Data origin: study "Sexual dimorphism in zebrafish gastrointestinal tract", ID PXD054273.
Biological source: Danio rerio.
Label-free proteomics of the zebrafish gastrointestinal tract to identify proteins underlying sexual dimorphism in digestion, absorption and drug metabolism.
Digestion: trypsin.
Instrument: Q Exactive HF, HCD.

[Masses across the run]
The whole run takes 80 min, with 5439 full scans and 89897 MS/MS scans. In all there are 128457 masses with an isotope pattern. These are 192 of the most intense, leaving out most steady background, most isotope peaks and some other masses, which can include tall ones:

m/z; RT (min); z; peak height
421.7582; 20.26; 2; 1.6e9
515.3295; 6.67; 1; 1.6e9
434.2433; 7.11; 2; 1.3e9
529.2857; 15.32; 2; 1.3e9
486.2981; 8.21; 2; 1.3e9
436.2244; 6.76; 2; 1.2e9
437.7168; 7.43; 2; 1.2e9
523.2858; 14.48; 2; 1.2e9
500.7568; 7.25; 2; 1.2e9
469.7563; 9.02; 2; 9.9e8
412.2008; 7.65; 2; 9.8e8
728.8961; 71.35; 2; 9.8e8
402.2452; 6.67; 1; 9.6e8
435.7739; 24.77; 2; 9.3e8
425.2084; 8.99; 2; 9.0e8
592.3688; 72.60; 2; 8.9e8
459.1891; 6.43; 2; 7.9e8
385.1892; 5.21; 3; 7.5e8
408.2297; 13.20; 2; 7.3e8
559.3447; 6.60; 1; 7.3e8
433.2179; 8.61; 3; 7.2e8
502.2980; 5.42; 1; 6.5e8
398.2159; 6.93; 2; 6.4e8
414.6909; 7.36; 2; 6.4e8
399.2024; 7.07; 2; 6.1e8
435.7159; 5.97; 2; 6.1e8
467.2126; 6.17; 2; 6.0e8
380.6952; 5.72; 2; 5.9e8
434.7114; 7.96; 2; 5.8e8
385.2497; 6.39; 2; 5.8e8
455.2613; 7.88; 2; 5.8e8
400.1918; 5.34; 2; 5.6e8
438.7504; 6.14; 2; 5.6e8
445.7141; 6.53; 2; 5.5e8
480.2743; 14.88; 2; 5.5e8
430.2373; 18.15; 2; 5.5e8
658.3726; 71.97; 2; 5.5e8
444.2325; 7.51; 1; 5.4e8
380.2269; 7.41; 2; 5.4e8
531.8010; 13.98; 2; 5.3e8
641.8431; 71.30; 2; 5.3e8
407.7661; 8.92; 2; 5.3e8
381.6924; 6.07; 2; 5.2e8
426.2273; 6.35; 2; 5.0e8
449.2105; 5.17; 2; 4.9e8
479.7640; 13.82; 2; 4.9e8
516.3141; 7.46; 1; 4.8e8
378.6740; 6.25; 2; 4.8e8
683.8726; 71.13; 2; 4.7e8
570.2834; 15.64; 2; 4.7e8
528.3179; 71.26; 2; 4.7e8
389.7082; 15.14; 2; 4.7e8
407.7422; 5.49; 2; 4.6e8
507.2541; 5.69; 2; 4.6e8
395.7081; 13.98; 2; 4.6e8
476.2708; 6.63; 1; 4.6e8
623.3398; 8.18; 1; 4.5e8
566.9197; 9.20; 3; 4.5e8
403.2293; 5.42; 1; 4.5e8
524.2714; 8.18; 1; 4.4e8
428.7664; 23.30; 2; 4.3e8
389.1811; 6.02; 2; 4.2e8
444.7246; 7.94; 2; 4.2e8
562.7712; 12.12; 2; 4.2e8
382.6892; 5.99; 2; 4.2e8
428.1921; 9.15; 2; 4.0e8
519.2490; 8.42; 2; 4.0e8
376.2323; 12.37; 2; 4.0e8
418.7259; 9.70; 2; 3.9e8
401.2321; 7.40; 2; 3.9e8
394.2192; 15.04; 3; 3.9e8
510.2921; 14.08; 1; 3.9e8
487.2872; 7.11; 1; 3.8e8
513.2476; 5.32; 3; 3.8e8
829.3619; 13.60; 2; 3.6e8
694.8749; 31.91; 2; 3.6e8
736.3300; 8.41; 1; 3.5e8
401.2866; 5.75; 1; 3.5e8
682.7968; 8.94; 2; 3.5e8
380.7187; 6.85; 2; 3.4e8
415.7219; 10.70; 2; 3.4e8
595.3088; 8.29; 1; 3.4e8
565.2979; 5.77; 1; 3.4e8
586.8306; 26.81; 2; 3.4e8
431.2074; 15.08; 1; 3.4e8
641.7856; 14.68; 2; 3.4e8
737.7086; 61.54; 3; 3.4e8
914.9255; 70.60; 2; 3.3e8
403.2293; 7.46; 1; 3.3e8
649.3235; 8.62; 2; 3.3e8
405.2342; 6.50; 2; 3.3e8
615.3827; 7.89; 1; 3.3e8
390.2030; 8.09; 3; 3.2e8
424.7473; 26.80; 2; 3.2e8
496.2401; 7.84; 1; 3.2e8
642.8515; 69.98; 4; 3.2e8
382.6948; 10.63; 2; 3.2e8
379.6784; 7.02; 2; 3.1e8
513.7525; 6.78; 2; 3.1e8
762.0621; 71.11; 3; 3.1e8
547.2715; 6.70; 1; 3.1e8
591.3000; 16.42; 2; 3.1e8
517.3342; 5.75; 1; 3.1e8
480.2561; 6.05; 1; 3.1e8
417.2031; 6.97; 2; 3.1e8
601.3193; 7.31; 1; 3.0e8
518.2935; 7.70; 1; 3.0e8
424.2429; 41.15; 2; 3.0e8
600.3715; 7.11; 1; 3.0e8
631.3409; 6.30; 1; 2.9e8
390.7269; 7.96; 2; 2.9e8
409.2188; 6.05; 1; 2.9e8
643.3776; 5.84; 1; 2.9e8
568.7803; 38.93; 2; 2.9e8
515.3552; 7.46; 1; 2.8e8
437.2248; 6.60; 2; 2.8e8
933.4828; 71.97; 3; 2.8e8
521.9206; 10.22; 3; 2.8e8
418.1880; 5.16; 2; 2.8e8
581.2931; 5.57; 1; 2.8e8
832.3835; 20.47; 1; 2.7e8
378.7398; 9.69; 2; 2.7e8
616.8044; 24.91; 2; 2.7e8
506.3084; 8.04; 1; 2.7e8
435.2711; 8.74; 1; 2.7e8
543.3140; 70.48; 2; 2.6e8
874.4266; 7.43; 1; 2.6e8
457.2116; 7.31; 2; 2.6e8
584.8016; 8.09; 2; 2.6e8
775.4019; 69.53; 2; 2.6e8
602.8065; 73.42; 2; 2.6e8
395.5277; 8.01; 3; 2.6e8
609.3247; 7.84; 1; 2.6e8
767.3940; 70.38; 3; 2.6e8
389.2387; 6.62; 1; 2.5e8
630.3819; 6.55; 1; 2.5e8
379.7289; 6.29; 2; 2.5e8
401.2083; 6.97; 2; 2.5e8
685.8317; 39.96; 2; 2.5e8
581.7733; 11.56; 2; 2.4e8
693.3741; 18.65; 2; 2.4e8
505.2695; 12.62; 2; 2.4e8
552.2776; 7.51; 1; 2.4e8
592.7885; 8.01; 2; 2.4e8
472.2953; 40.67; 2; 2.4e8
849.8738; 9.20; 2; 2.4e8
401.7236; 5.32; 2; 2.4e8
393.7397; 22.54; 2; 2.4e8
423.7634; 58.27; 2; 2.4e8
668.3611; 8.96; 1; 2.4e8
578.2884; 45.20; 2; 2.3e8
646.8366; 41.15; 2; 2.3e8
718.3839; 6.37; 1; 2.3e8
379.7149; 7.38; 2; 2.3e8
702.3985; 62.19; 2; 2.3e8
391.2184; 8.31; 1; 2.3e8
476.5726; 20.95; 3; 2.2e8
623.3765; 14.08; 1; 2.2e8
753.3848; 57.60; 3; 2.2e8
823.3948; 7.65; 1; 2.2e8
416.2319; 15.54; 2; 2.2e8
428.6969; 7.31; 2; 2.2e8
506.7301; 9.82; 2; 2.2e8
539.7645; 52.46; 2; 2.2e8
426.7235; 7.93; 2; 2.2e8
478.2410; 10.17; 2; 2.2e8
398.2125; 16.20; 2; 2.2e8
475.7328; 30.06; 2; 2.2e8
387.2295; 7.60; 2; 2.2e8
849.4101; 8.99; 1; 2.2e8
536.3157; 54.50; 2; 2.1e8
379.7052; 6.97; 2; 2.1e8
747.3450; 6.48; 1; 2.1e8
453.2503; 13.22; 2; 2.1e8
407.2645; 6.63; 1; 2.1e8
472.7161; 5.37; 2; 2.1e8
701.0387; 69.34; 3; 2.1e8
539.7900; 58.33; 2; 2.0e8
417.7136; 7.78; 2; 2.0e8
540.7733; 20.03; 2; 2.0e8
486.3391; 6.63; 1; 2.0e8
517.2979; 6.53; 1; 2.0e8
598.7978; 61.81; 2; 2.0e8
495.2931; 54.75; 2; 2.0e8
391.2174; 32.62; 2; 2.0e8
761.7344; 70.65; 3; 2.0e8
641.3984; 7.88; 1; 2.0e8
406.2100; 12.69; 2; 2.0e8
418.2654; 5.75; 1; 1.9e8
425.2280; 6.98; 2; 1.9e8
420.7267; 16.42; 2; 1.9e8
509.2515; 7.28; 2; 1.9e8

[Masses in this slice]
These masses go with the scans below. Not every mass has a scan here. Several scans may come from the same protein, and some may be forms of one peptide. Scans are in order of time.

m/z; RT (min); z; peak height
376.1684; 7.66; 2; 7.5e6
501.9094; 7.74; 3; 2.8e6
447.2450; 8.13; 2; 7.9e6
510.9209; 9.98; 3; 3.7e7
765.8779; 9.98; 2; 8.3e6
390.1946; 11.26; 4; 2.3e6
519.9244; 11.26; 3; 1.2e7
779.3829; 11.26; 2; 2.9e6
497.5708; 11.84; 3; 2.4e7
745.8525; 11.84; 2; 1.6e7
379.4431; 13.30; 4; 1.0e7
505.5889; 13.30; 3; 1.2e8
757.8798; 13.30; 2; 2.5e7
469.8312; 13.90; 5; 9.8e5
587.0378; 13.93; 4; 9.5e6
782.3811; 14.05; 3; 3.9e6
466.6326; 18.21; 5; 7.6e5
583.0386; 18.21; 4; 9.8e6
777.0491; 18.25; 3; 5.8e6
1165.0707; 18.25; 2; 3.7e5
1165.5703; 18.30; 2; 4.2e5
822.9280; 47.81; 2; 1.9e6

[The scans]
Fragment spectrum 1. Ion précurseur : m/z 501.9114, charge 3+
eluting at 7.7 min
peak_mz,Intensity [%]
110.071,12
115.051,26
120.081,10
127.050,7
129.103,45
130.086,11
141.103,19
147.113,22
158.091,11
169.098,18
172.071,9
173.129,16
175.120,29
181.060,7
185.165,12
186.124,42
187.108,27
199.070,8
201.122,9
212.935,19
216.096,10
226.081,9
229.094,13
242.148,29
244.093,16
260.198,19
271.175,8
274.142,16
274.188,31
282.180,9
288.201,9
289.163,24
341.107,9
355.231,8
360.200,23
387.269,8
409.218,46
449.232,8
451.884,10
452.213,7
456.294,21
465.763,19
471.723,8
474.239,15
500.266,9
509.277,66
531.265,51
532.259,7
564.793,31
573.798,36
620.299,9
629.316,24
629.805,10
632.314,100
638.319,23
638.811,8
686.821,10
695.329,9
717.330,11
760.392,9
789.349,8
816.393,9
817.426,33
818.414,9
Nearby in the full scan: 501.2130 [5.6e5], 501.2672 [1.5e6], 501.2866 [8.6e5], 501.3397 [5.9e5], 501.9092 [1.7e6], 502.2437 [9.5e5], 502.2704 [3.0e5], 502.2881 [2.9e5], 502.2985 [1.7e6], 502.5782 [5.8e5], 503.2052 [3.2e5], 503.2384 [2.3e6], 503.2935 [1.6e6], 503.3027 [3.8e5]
Peak labels:
  175.120 y_1 +R
  289.163 y_3 +GG
  360.200 y_4 +A
  474.239 y_5 +N
  531.265 y_6 +G
  632.314 y_7 +T
  817.426 y_8 +K[Carbamidomethyl]
  409.218 y_8^2
  465.763 y_9^2 +L
  509.277 y_10^2 +S
  573.798 y_11^2 +E
  638.319 y_12^2 +E
  115.051 b_2 +GG
  229.094 b_3 +N
  158.091 y_1-17
  500.266 y_10-18^2
  564.793 y_11-18^2
  629.316 y_12-18^2
  629.805 y_12-17^2
  686.821 y_13-17^2
  341.107 b_4-17
  172.071 int GN
  173.129 int SL-28
  201.122 int SL
  216.096 int NE-28
  226.081 int NE-18
  244.093 int NE
Candidate: GGNEESLK[Carbamidomethyl]TGNAGGR 0.90

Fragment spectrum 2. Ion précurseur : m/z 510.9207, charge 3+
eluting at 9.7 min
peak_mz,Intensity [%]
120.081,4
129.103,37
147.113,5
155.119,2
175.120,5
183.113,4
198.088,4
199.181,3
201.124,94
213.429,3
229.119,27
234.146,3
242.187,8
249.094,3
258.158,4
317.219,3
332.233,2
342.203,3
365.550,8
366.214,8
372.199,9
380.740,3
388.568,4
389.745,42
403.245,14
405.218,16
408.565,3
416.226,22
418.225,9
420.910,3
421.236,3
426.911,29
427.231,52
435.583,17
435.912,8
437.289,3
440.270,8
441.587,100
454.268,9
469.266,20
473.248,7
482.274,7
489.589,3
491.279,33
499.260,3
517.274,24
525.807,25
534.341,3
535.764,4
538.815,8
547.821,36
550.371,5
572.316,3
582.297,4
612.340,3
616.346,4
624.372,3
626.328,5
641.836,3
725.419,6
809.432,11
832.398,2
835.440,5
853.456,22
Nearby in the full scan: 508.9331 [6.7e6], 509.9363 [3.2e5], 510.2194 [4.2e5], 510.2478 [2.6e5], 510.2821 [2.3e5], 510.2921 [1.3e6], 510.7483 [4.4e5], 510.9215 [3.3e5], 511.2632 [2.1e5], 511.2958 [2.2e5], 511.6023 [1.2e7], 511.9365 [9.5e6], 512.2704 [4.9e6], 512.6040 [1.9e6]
Peak labels:
  147.113 y_1 +K
  317.219 y_3 +LG
  535.764 y_9^2
  641.836 y_11^2 +VI
  249.094 b_2 +TM[Oxidation]
  129.103 y_1-18
  489.589 parent-64^3
Candidate: TM[Oxidation]VIHEKEDDLGK 0.90

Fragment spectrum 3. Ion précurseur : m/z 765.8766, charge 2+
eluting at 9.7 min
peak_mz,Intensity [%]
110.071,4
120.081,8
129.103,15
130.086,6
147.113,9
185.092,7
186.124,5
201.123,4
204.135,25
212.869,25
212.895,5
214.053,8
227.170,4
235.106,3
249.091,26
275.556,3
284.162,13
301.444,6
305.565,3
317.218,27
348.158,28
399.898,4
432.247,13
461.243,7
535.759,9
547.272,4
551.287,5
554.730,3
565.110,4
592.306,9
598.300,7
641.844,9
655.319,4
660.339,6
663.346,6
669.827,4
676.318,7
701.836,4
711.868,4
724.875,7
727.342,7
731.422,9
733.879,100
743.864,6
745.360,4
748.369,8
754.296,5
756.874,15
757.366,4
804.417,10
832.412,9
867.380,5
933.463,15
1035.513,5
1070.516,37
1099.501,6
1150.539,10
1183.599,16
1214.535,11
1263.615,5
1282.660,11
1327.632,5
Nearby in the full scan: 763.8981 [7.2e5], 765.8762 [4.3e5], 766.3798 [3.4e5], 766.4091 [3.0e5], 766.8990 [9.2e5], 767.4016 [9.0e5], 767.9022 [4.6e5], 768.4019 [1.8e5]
The same neutral mass as scan 2, at another charge and at about the same time. Recurring here: scan 2's b_2, y_1, y_3, y_9^2 and y_11^2.
Peak labels:
  147.113 y_1 +K
  204.135 y_2 +G
  317.218 y_3 +L
  432.247 y_4 +D
  547.272 y_5 +D
  676.318 y_6 +E
  804.417 y_7 +K
  933.463 y_8 +E
  1070.516 y_9 +H
  535.759 y_9^2
  1183.599 y_10 +I
  592.306 y_10^2
  1282.660 y_11 +V
  641.844 y_11^2
  249.091 b_2 +TM[Oxidation]
  348.158 b_3 +V
  461.243 b_4 +I
  598.300 b_5 +H
  727.342 b_6 +E
  1099.501 b_9 +KED
  1214.535 b_10 +D
  1327.632 b_11 +L
  129.103 y_1-18
  130.086 y_1-17
  186.124 y_2-18
  185.092 b_2-64
  284.162 b_3-64
  663.346 b_6-64
  1035.513 b_9-64
  1150.539 b_10-64
  655.319 b_11-18^2
  733.879 parent-64^2
  756.874 parent-18^2
  757.366 parent-17^2
  110.071 imm. H
Candidate: TM[Oxidation]VIHEKEDDLGK 0.99

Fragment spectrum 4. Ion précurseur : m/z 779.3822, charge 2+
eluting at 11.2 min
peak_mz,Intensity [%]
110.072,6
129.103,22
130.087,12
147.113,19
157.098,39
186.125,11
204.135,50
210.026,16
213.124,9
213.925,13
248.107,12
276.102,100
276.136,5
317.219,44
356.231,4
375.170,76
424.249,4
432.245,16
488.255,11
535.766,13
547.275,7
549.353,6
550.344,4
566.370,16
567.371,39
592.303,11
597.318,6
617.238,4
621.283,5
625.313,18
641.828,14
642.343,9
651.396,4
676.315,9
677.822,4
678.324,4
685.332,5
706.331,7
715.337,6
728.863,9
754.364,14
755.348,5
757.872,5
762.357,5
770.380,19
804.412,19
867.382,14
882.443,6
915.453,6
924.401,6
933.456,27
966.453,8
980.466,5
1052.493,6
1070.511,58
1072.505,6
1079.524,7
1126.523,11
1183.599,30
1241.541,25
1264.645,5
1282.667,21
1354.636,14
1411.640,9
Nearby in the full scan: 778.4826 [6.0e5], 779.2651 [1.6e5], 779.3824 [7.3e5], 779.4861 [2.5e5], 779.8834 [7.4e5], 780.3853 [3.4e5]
Compared with scan 2, the neutral mass is about 27.01 Da heavier. Recurring here: that scan's y_1, y_3 and y_9^2. Moved by the same mass: that scan's b_2 to 276.102.
Peak labels:
  147.113 y_1 +K
  204.135 y_2 +G
  317.219 y_3 +L
  432.245 y_4 +D
  547.275 y_5 +D
  676.315 y_6 +E
  804.412 y_7 +K
  933.456 y_8 +E
  1070.511 y_9 +H
  535.766 y_9^2
  1183.599 y_10 +I
  592.303 y_10^2
  1282.667 y_11 +V
  276.102 b_2 +[Carbamyl]-TM
  375.170 b_3 +V
  488.255 b_4 +I
  625.313 b_5 +H
  754.364 b_6 +E
  882.443 b_7 +K
  1126.523 b_9 +ED
  1241.541 b_10 +D
  621.283 b_10^2
  1354.636 b_11 +L
  677.822 b_11^2
  706.331 b_12^2 +G
  129.103 y_1-18
  130.087 y_1-17
  186.125 y_2-18
  915.453 y_8-18
  1052.493 y_9-18
  1264.645 y_11-18
  248.107 a_2
  597.318 a_5
  770.380 parent-18^2
  110.072 imm. H
  678.324 b_11^2 isotope
Candidate: [Carbamyl]-TMVIHEKEDDLGK 0.70 / none of these 0.30

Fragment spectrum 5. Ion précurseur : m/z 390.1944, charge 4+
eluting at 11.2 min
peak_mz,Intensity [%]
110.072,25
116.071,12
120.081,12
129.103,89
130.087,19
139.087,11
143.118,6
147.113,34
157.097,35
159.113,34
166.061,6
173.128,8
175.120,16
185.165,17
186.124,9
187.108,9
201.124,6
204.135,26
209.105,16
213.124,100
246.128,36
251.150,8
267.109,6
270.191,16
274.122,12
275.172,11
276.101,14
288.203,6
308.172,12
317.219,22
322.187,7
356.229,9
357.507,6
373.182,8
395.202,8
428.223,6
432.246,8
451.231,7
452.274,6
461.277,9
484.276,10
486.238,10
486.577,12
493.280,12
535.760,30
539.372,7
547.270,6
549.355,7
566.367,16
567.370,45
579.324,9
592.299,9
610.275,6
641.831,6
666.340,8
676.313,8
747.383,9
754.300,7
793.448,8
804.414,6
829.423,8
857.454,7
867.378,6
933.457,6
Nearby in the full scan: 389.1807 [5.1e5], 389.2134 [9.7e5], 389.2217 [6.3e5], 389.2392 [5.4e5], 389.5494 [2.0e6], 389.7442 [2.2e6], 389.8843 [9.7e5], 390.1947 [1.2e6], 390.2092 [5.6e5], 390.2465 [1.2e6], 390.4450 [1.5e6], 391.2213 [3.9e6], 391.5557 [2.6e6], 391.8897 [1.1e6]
Against scan 2, the neutral mass is about 27.01 Da heavier. Shared peaks include scan 2's y_1, y_3, y_9^2 and y_11^2. Shifted by that mass: scan 2's b_2 to 276.101.
Peak labels:
  147.113 y_1 +K
  204.135 y_2 +G
  317.219 y_3 +L
  159.113 y_3^2
  432.246 y_4 +D
  547.270 y_5 +D
  676.313 y_6 +E
  804.414 y_7 +K
  933.457 y_8 +E
  535.760 y_9^2 +H
  357.507 y_9^3
  592.299 y_10^2 +I
  395.202 y_10^3
  641.831 y_11^2 +V
  428.223 y_11^3
  276.101 b_2 +[Carbamyl]-TM
  129.103 y_1-18
  130.087 y_1-17
  186.124 y_2-18
  187.108 y_2-17
  110.072 imm. H
Candidate: [Carbamyl]-TMVIHEKEDDLGK 0.85 / none of these 0.15

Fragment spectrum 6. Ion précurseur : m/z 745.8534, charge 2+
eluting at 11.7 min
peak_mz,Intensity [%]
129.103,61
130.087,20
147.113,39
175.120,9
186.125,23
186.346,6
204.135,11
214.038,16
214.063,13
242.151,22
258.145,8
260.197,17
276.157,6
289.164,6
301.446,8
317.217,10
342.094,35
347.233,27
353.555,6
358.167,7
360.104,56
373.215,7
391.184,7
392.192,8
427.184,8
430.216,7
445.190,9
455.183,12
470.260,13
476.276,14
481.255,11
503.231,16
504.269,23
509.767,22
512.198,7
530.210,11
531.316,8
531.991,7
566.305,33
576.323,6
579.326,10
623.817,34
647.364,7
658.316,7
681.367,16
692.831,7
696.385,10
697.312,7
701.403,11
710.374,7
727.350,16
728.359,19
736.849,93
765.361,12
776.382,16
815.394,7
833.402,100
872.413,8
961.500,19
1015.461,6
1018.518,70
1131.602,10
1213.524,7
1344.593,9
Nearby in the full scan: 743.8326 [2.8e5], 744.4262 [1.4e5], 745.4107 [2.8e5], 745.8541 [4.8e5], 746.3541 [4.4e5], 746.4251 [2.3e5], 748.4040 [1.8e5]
Peak labels:
  147.113 y_1 +K
  260.197 y_2 +L
  347.233 y_3 +S
  476.276 y_4 +E
  776.382 y_7 +GNE
  833.402 y_8 +G
  961.500 y_9 +K
  481.255 y_9^2
  1018.518 y_10 +G
  509.767 y_10^2
  1131.602 y_11 +L
  566.305 y_11^2
  623.817 y_12^2 +D
  360.104 b_3 +EDD
  530.210 b_5 +LG
  358.167 b_7^2 +KG
  1344.593 b_13
  129.103 y_1-18
  130.087 y_1-17
  815.394 y_8-18
  342.094 b_3-18
  455.183 b_4-18
  512.198 b_5-18
  697.312 b_7-18
  736.849 parent-18^2
  186.125 int GK
Candidate: EDDLGKGGNEESLK 0.99

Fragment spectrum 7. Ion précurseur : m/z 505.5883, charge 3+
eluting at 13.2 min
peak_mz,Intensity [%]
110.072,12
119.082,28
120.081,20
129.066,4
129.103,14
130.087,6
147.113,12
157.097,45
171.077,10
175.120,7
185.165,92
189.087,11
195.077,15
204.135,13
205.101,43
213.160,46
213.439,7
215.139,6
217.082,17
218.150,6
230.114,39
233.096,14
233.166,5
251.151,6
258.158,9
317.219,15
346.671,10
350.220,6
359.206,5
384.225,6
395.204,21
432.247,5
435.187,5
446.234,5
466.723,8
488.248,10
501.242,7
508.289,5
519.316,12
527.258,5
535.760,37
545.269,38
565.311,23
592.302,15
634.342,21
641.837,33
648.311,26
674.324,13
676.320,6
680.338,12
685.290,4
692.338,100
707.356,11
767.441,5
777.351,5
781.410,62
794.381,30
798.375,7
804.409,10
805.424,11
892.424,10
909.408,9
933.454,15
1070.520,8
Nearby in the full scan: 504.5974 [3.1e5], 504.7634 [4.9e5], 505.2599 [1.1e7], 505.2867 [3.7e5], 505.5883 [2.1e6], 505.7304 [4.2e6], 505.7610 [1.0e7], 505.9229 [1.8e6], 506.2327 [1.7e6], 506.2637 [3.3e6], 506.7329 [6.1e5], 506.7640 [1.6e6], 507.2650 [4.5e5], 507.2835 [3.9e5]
Against scan 3, this peptide measures about 16.00 Da lighter. Shared peaks include that scan's y_4, y_6, y_7, y_8, y_9, y_9^2, y_10^2 and y_11^2. Moved by the same mass: scan 3's b_2 to 233.096.
Peak labels:
  147.113 y_1 +K
  204.135 y_2 +G
  317.219 y_3 +L
  432.247 y_4 +D
  676.320 y_6 +ED
  804.409 y_7 +K
  933.454 y_8 +E
  1070.520 y_9 +H
  535.760 y_9^2
  592.302 y_10^2 +I
  641.837 y_11^2 +V
  707.356 y_12^2 +M
  233.096 b_2 +TM
  129.103 y_1-18
  130.087 y_1-17
  205.101 a_2
  350.220 int VIH
  110.072 imm. H
Candidate: TMVIHEKEDDLGK 0.99
Another precursor seems to contribute: TDNDGLGYR (2+, m/z 505.73): y_1 175.120, b_2 217.082, y_3 395.204, y_4 508.289, y_5 565.311, y_6 680.338, y_7 794.381, y_8 909.408

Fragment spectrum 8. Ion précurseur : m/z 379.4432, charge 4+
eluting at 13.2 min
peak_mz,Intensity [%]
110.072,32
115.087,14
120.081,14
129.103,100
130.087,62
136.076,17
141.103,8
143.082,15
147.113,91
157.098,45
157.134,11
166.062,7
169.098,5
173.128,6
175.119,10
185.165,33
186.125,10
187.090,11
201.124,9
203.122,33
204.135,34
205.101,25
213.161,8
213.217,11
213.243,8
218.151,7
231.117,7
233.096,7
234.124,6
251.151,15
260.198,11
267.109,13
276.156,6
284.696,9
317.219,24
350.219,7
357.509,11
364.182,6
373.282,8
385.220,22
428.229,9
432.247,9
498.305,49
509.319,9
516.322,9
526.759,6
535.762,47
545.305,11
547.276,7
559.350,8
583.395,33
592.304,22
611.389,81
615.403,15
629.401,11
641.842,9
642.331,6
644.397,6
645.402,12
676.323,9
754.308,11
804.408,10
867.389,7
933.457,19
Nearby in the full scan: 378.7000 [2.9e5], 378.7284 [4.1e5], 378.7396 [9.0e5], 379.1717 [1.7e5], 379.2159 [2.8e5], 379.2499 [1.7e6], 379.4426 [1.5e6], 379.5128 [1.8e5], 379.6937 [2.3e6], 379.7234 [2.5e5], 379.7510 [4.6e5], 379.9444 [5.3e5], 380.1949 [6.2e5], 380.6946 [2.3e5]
Same neutral mass as scan 7, in a different charge state and at about the same time. Shared peaks include that scan's y_3, y_4, y_6, y_7, y_8, y_9^2, y_10^2 and y_11^2.
Peak labels:
  147.113 y_1 +K
  204.135 y_2 +G
  317.219 y_3 +L
  432.247 y_4 +D
  547.276 y_5 +D
  676.323 y_6 +E
  804.408 y_7 +K
  933.457 y_8 +E
  535.762 y_9^2 +H
  357.509 y_9^3
  592.304 y_10^2 +I
  641.842 y_11^2 +V
  428.229 y_11^3
  233.096 b_2 +TM
  129.103 y_1-18
  130.087 y_1-17
  186.125 y_2-18
  526.759 y_9-18^2
  205.101 a_2
  350.219 int VIH
  110.072 imm. H
Candidate: TMVIHEKEDDLGK 0.99

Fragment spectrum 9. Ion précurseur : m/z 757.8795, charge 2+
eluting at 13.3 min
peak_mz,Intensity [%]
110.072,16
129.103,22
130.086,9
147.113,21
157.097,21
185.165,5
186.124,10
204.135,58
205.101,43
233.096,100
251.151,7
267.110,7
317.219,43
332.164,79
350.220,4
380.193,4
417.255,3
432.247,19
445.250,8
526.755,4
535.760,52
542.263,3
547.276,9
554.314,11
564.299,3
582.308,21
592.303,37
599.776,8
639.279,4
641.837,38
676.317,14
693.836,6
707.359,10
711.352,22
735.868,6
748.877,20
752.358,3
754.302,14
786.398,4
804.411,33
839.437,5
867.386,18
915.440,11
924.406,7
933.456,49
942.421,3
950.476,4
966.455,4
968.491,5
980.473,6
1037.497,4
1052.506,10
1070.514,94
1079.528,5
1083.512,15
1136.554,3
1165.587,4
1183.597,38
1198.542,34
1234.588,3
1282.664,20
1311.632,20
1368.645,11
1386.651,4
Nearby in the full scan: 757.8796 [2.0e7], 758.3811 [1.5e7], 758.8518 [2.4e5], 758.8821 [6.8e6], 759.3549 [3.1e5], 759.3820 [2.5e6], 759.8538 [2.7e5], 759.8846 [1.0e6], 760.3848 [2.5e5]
Same neutral mass as scan 8, at another charge and at about the same time. Shared peaks include that scan's y_4, y_5, y_6, y_7, y_8, y_9^2, y_10^2 and y_11^2.
Peak labels:
  147.113 y_1 +K
  204.135 y_2 +G
  317.219 y_3 +L
  432.247 y_4 +D
  547.276 y_5 +D
  676.317 y_6 +E
  804.411 y_7 +K
  933.456 y_8 +E
  1070.514 y_9 +H
  535.760 y_9^2
  1183.597 y_10 +I
  592.303 y_10^2
  1282.664 y_11 +V
  641.837 y_11^2
  707.359 y_12^2 +M
  233.096 b_2 +TM
  332.164 b_3 +V
  445.250 b_4 +I
  582.308 b_5 +H
  711.352 b_6 +E
  968.491 b_8 +KE
  1083.512 b_9 +D
  542.263 b_9^2
  1198.542 b_10 +D
  599.776 b_10^2
  1311.632 b_11 +L
  1368.645 b_12 +G
  129.103 y_1-18
  130.086 y_1-17
  186.124 y_2-18
  786.398 y_7-18
  915.440 y_8-18
  1052.506 y_9-18
  526.755 y_9-18^2
  1165.587 y_10-18
  564.299 b_5-18
  950.476 b_8-18
  205.101 a_2
  417.255 a_4
  554.314 a_5
  748.877 parent-18^2
  251.151 int IH
  267.110 int HE
  350.220 int VIH
  380.193 int IHE
  110.072 imm. H
Candidate: TMVIHEKEDDLGK 0.99

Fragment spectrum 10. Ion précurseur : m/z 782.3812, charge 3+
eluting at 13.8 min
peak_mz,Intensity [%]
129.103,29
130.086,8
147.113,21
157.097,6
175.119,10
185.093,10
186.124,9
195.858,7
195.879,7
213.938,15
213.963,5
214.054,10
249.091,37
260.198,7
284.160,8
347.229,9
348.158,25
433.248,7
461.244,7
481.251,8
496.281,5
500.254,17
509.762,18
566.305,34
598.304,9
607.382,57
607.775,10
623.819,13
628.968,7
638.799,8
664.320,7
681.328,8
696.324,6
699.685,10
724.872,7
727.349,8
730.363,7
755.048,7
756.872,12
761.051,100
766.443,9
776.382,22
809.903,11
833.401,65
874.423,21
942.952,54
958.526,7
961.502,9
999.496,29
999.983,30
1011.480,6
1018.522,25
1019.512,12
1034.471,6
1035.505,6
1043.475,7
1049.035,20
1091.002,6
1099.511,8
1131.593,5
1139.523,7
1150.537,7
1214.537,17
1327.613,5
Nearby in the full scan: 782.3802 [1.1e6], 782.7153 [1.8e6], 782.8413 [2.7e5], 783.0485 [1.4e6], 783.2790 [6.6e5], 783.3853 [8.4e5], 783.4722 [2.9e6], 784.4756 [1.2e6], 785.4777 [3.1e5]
Relative to scan 2, the neutral mass is about 814.38 Da heavier. Recurring here: scan 2's b_2 and y_1. Shifted by that mass, divided by the ion's charge: that scan's y_3 to 1131.593 (y_11 here), y_9^2 to 942.952 (y_17^2 here), y_11^2 to 1049.035 (y_19^2 here).
Peak labels:
  147.113 y_1 +K
  260.198 y_2 +L
  347.229 y_3 +S
  776.382 y_7
  833.401 y_8 +G
  961.502 y_9 +K
  481.251 y_9^2
  1018.522 y_10 +G
  509.762 y_10^2
  1131.593 y_11 +L
  566.305 y_11^2
  623.819 y_12^2 +D
  681.328 y_13^2 +D
  809.903 y_15^2 +KE
  874.423 y_16^2 +E
  942.952 y_17^2 +H
  999.496 y_18^2 +I
  1049.035 y_19^2 +V
  699.685 y_19^3
  249.091 b_2 +TM[Oxidation]
  348.158 b_3 +V
  461.244 b_4 +I
  598.304 b_5 +H
  727.349 b_6 +E
  1099.511 b_9 +KED
  1214.537 b_10 +D
  607.775 b_10^2
  1327.613 b_11 +L
  664.320 b_11^2
  756.872 b_13^2 +GK
  1043.475 b_19^2
  129.103 y_1-18
  130.086 y_1-17
  185.093 b_2-64
  284.160 b_3-64
  1150.537 b_10-64
  1034.471 b_19-18^2
  1091.002 b_20-18^2
  433.248 a_4
  761.051 parent-64^3
  186.124 int GK
Candidate: TM[Oxidation]VIHEKEDDLGKGGNEESLK 0.99

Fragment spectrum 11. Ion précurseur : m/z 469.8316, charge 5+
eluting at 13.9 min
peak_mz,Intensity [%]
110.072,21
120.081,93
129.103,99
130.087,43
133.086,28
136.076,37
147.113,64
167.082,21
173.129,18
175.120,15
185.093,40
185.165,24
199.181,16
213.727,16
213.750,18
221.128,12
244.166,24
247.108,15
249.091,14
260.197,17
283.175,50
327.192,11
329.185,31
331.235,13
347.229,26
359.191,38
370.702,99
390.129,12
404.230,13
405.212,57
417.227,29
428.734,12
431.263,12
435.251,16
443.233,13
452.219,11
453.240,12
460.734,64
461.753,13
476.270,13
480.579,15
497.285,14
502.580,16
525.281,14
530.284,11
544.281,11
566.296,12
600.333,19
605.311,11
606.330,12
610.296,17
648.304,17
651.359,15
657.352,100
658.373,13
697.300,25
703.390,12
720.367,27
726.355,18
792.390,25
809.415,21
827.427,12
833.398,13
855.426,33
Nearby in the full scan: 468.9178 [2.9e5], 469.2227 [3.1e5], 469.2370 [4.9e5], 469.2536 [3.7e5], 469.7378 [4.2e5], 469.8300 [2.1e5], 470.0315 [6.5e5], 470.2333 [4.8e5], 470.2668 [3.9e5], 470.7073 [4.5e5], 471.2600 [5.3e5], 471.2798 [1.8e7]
Same neutral mass as scan 10, at another charge and at about the same time. The peaks in common include scan 10's b_2, y_1, y_2, y_3, y_8 and y_11^2.
Peak labels:
  147.113 y_1 +K
  260.197 y_2 +L
  347.229 y_3 +S
  476.270 y_4 +E
  605.311 y_5 +E
  833.398 y_8 +GGN
  566.296 y_11^2 +LGK
  249.091 b_2 +TM[Oxidation]
  855.426 b_7
  129.103 y_1-18
  130.087 y_1-17
  185.093 b_2-64
  443.233 b_4-18
  110.072 imm. H
Candidate: TM[Oxidation]VIHEKEDDLGKGGNEESLK 0.90

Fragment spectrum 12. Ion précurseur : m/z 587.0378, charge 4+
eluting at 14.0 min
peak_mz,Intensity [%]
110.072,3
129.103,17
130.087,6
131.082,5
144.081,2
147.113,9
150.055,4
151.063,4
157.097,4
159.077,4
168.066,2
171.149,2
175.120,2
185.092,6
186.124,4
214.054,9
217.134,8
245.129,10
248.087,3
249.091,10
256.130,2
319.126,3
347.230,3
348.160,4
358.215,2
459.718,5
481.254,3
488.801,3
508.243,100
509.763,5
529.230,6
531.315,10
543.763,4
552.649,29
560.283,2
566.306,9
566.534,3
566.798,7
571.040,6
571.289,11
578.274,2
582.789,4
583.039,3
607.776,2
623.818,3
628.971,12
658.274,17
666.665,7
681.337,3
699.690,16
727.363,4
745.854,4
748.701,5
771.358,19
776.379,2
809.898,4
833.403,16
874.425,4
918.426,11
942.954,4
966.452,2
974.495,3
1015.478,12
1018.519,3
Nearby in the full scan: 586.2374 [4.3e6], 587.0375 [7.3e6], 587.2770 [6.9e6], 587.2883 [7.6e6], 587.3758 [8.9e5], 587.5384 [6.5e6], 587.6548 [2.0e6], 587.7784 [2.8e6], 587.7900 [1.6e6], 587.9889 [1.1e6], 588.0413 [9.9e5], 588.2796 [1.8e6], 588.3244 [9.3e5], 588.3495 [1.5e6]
The same neutral mass as scan 10, at another charge and at about the same time. Shared peaks include scan 10's y_10^2, y_11^2, y_12^2, y_13^2, y_15^2, y_16^2, y_17^2 and y_19^3.
Peak labels:
  147.113 y_1 +K
  347.230 y_3 +SL
  776.379 y_7
  833.403 y_8 +G
  481.254 y_9^2 +K
  1018.519 y_10 +G
  509.763 y_10^2
  566.306 y_11^2 +L
  623.818 y_12^2 +D
  681.337 y_13^2 +D
  745.854 y_14^2 +E
  809.898 y_15^2 +K
  874.425 y_16^2 +E
  942.954 y_17^2 +H
  628.971 y_17^3
  666.665 y_18^3 +I
  699.690 y_19^3 +V
  748.701 y_20^3 +M[Oxidation]
  249.091 b_2 +TM[Oxidation]
  348.160 b_3 +V
  607.776 b_10^2
  129.103 y_1-18
  130.087 y_1-17
  185.092 b_2-64
  571.040 parent-64^4
  582.789 parent-17^4
  110.072 imm. H
  571.289 parent-64^4 isotope
  583.039 parent-17^4 isotope
Candidate: TM[Oxidation]VIHEKEDDLGKGGNEESLK 0.99
Another precursor seems to contribute: SAPFIEC[Carbamidomethyl]HGR (2+, m/z 587.28): b_2 159.077, y_1 175.120, b_3 256.130, y_4 529.230, y_5 658.274, y_6 771.358, y_7 918.426, y_8 1015.478

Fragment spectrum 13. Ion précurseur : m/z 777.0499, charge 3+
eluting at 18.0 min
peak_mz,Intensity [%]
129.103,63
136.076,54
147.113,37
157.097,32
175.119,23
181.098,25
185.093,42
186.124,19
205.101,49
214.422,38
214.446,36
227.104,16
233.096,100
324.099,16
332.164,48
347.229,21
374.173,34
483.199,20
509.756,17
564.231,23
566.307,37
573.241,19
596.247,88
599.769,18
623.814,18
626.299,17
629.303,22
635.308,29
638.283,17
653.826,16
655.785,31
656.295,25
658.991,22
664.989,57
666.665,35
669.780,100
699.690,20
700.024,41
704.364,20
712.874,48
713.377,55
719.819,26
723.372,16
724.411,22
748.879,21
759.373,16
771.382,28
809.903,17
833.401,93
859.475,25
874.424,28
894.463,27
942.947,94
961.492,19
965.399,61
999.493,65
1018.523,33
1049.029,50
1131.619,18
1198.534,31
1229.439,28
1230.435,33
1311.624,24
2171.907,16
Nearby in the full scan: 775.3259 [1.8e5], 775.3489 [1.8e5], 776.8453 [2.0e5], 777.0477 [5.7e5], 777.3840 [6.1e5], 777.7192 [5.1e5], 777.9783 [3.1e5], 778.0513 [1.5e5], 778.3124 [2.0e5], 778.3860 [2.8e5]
Relative to scan 11, the neutral mass is about 15.99 Da lighter. Shared peaks include scan 11's y_1, y_3, y_8 and y_11^2. Moved by the same mass: scan 11's b_2 to 233.096.
Peak labels:
  147.113 y_1 +K
  347.229 y_3 +SL
  833.401 y_8
  961.492 y_9 +K
  1018.523 y_10 +G
  509.756 y_10^2
  1131.619 y_11 +L
  566.307 y_11^2
  623.814 y_12^2 +D
  809.903 y_15^2 +KED
  874.424 y_16^2 +E
  942.947 y_17^2 +H
  999.493 y_18^2 +I
  666.665 y_18^3
  1049.029 y_19^2 +V
  699.690 y_19^3
  233.096 b_2 +TM
  332.164 b_3 +V
  1198.534 b_10
  599.769 b_10^2
  1311.624 b_11 +L
  748.879 b_13^2 +GK
  129.103 y_1-18
  205.101 a_2
  771.382 parent-17^3
  700.024 y_19^3 isotope
Candidate: TMVIHEKEDDLGKGGNEESLK 0.99

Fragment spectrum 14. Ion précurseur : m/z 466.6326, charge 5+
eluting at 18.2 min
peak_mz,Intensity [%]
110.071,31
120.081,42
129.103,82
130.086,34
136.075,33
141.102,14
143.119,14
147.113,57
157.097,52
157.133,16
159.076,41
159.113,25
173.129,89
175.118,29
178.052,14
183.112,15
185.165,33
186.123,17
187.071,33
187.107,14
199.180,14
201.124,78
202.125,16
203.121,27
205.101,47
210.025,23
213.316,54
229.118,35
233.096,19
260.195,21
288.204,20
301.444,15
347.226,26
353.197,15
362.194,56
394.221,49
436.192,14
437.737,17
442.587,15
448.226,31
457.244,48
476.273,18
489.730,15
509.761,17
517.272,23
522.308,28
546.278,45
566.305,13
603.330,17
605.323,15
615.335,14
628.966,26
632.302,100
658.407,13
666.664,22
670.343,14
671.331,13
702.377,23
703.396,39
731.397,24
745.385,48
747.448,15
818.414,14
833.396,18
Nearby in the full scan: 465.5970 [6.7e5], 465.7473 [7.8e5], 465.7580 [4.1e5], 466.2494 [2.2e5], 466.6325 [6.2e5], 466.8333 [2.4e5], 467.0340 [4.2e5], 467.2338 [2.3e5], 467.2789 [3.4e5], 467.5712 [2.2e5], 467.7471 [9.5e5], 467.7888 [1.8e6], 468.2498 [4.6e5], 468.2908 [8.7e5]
The same neutral mass as scan 13, at another charge and at about the same time. Shared peaks include that scan's b_2, y_1, y_3, y_8, y_10^2, y_11^2 and y_18^3.
Peak labels:
  147.113 y_1 +K
  260.195 y_2 +L
  347.226 y_3 +S
  476.273 y_4 +E
  605.323 y_5 +E
  833.396 y_8 +GGN
  509.761 y_10^2 +GK
  566.305 y_11^2 +L
  628.966 y_17^3
  666.664 y_18^3 +I
  233.096 b_2 +TM
  129.103 y_1-18
  130.086 y_1-17
  205.101 a_2
  110.071 imm. H
Candidate: TMVIHEKEDDLGKGGNEESLK 0.99

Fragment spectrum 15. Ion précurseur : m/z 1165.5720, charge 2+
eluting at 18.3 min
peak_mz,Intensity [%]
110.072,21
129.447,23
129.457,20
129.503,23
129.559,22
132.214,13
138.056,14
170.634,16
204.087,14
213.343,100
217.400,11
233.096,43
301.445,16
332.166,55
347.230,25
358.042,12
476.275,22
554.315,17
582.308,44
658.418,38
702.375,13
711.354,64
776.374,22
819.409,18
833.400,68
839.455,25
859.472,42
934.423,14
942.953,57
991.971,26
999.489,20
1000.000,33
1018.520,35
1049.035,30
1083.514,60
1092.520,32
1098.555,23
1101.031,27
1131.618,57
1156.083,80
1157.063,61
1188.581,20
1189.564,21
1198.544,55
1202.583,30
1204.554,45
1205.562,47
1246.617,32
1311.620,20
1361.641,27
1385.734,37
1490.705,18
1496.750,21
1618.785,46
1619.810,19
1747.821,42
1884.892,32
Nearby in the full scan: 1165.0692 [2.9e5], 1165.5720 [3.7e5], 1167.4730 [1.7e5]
Peak labels:
  347.230 y_3 +SLK
  476.275 y_4 +E
  776.374 y_7 +GNE
  833.400 y_8 +G
  1018.520 y_10 +GK
  1131.618 y_11 +L
  1246.617 y_12 +D
  1361.641 y_13 +D
  1490.705 y_14 +E
  1618.785 y_15 +K
  1747.821 y_16 +E
  1884.892 y_17 +H
  942.953 y_17^2
  999.489 y_18^2 +I
  1049.035 y_19^2 +V
  233.096 b_2 +TM
  332.166 b_3 +V
  582.308 b_5 +IH
  711.354 b_6 +E
  839.455 b_7 +K
  1083.514 b_9 +ED
  1198.544 b_10 +D
  1311.620 b_11 +L
  1496.750 b_13 +GK
  991.971 b_18^2
  934.423 y_17-17^2
  554.315 a_5
  1156.083 parent-18^2
  110.072 imm. H
Candidate: TMVIHEKEDDLGKGGNEESLK isolated at M+1 0.99

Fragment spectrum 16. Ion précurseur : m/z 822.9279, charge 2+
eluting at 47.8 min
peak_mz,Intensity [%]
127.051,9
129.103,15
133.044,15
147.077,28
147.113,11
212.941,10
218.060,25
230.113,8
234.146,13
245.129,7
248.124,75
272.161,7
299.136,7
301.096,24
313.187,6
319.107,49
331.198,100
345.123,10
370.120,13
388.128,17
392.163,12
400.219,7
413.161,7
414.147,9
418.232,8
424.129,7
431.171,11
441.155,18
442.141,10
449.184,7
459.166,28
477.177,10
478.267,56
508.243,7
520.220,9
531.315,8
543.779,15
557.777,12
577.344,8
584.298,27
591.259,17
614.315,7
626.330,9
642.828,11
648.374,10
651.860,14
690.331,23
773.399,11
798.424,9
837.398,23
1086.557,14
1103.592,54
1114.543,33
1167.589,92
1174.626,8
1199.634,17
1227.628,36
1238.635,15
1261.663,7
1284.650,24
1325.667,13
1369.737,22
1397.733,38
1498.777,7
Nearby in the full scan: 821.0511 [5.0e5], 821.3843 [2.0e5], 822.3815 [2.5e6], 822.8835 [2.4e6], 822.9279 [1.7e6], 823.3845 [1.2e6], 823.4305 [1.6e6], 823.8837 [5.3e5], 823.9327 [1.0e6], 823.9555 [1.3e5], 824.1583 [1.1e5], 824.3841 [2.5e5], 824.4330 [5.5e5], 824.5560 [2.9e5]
Peak labels:
  147.077 y_1 +Q
  248.124 y_2 +T
  418.232 y_4 +GI
  531.315 y_5 +I
  798.424 b_9
  508.243 b_11^2 +C[Carbamidomethyl]G
  1114.543 b_12 +V
  557.777 b_12^2
  1227.628 b_13 +I
  614.315 b_13^2
  1284.650 b_14 +G
  642.828 b_14^2
  1397.733 b_15 +I
  1498.777 b_16 +T
  230.113 y_2-18
  400.219 y_4-18
  1199.634 a_13
  1369.737 a_15
  272.161 int GIT
  133.044 imm. C(cam)
Candidate: TGNAGGRLAC[Carbamidomethyl]GVIGITQ 0.90
Another precursor seems to contribute: C[Carbamidomethyl]GTSAPFM[Oxidation]QAVFPSK (2+, m/z 822.38): y_1 147.113, b_2 218.060, y_2 234.146, b_3 319.107, y_3 331.198, b_5 477.177, y_4 478.267, y_6 648.374, y_10 1167.589, y_12 1325.667

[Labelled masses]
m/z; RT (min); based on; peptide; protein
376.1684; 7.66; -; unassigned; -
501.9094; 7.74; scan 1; GGNEESLK[Carbamidomethyl]TGNAGGR; sod1
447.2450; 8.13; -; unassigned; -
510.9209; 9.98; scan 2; TM[Oxidation]VIHEKEDDLGK; sod1
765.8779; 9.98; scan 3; TM[Oxidation]VIHEKEDDLGK; sod1
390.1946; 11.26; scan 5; [Carbamyl]-TMVIHEKEDDLGK; sod1
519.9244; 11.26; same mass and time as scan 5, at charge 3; [Carbamyl]-TMVIHEKEDDLGK; sod1
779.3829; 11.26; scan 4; [Carbamyl]-TMVIHEKEDDLGK (uncertain); sod1, if the peptide is right
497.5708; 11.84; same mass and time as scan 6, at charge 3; EDDLGKGGNEESLK; sod1
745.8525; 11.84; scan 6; EDDLGKGGNEESLK; sod1
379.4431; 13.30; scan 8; TMVIHEKEDDLGK; sod1
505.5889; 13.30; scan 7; TMVIHEKEDDLGK; sod1
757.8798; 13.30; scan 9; TMVIHEKEDDLGK; sod1
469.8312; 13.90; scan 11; TM[Oxidation]VIHEKEDDLGKGGNEESLK; sod1
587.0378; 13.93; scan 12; TM[Oxidation]VIHEKEDDLGKGGNEESLK; sod1
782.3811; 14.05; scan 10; TM[Oxidation]VIHEKEDDLGKGGNEESLK; sod1
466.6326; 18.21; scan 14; TMVIHEKEDDLGKGGNEESLK; sod1
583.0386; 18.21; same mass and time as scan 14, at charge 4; TMVIHEKEDDLGKGGNEESLK; sod1
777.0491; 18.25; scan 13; TMVIHEKEDDLGKGGNEESLK; sod1
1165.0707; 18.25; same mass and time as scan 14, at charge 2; TMVIHEKEDDLGKGGNEESLK; sod1
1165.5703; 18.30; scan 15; TMVIHEKEDDLGKGGNEESLK isolated at M+1; sod1
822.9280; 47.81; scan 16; TGNAGGRLAC[Carbamidomethyl]GVIGITQ; sod1

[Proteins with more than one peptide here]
- Scans 1, 2, 3, 5, 6, 7, 8, 9, 10, 11, 12, 13, 14, 15 and 16: 5 peptides of Superoxide dismutase [Cu-Zn] (sod1, O73872). These scans cover residues 117-154 of its 154 residues. Scan 4 may belong here too.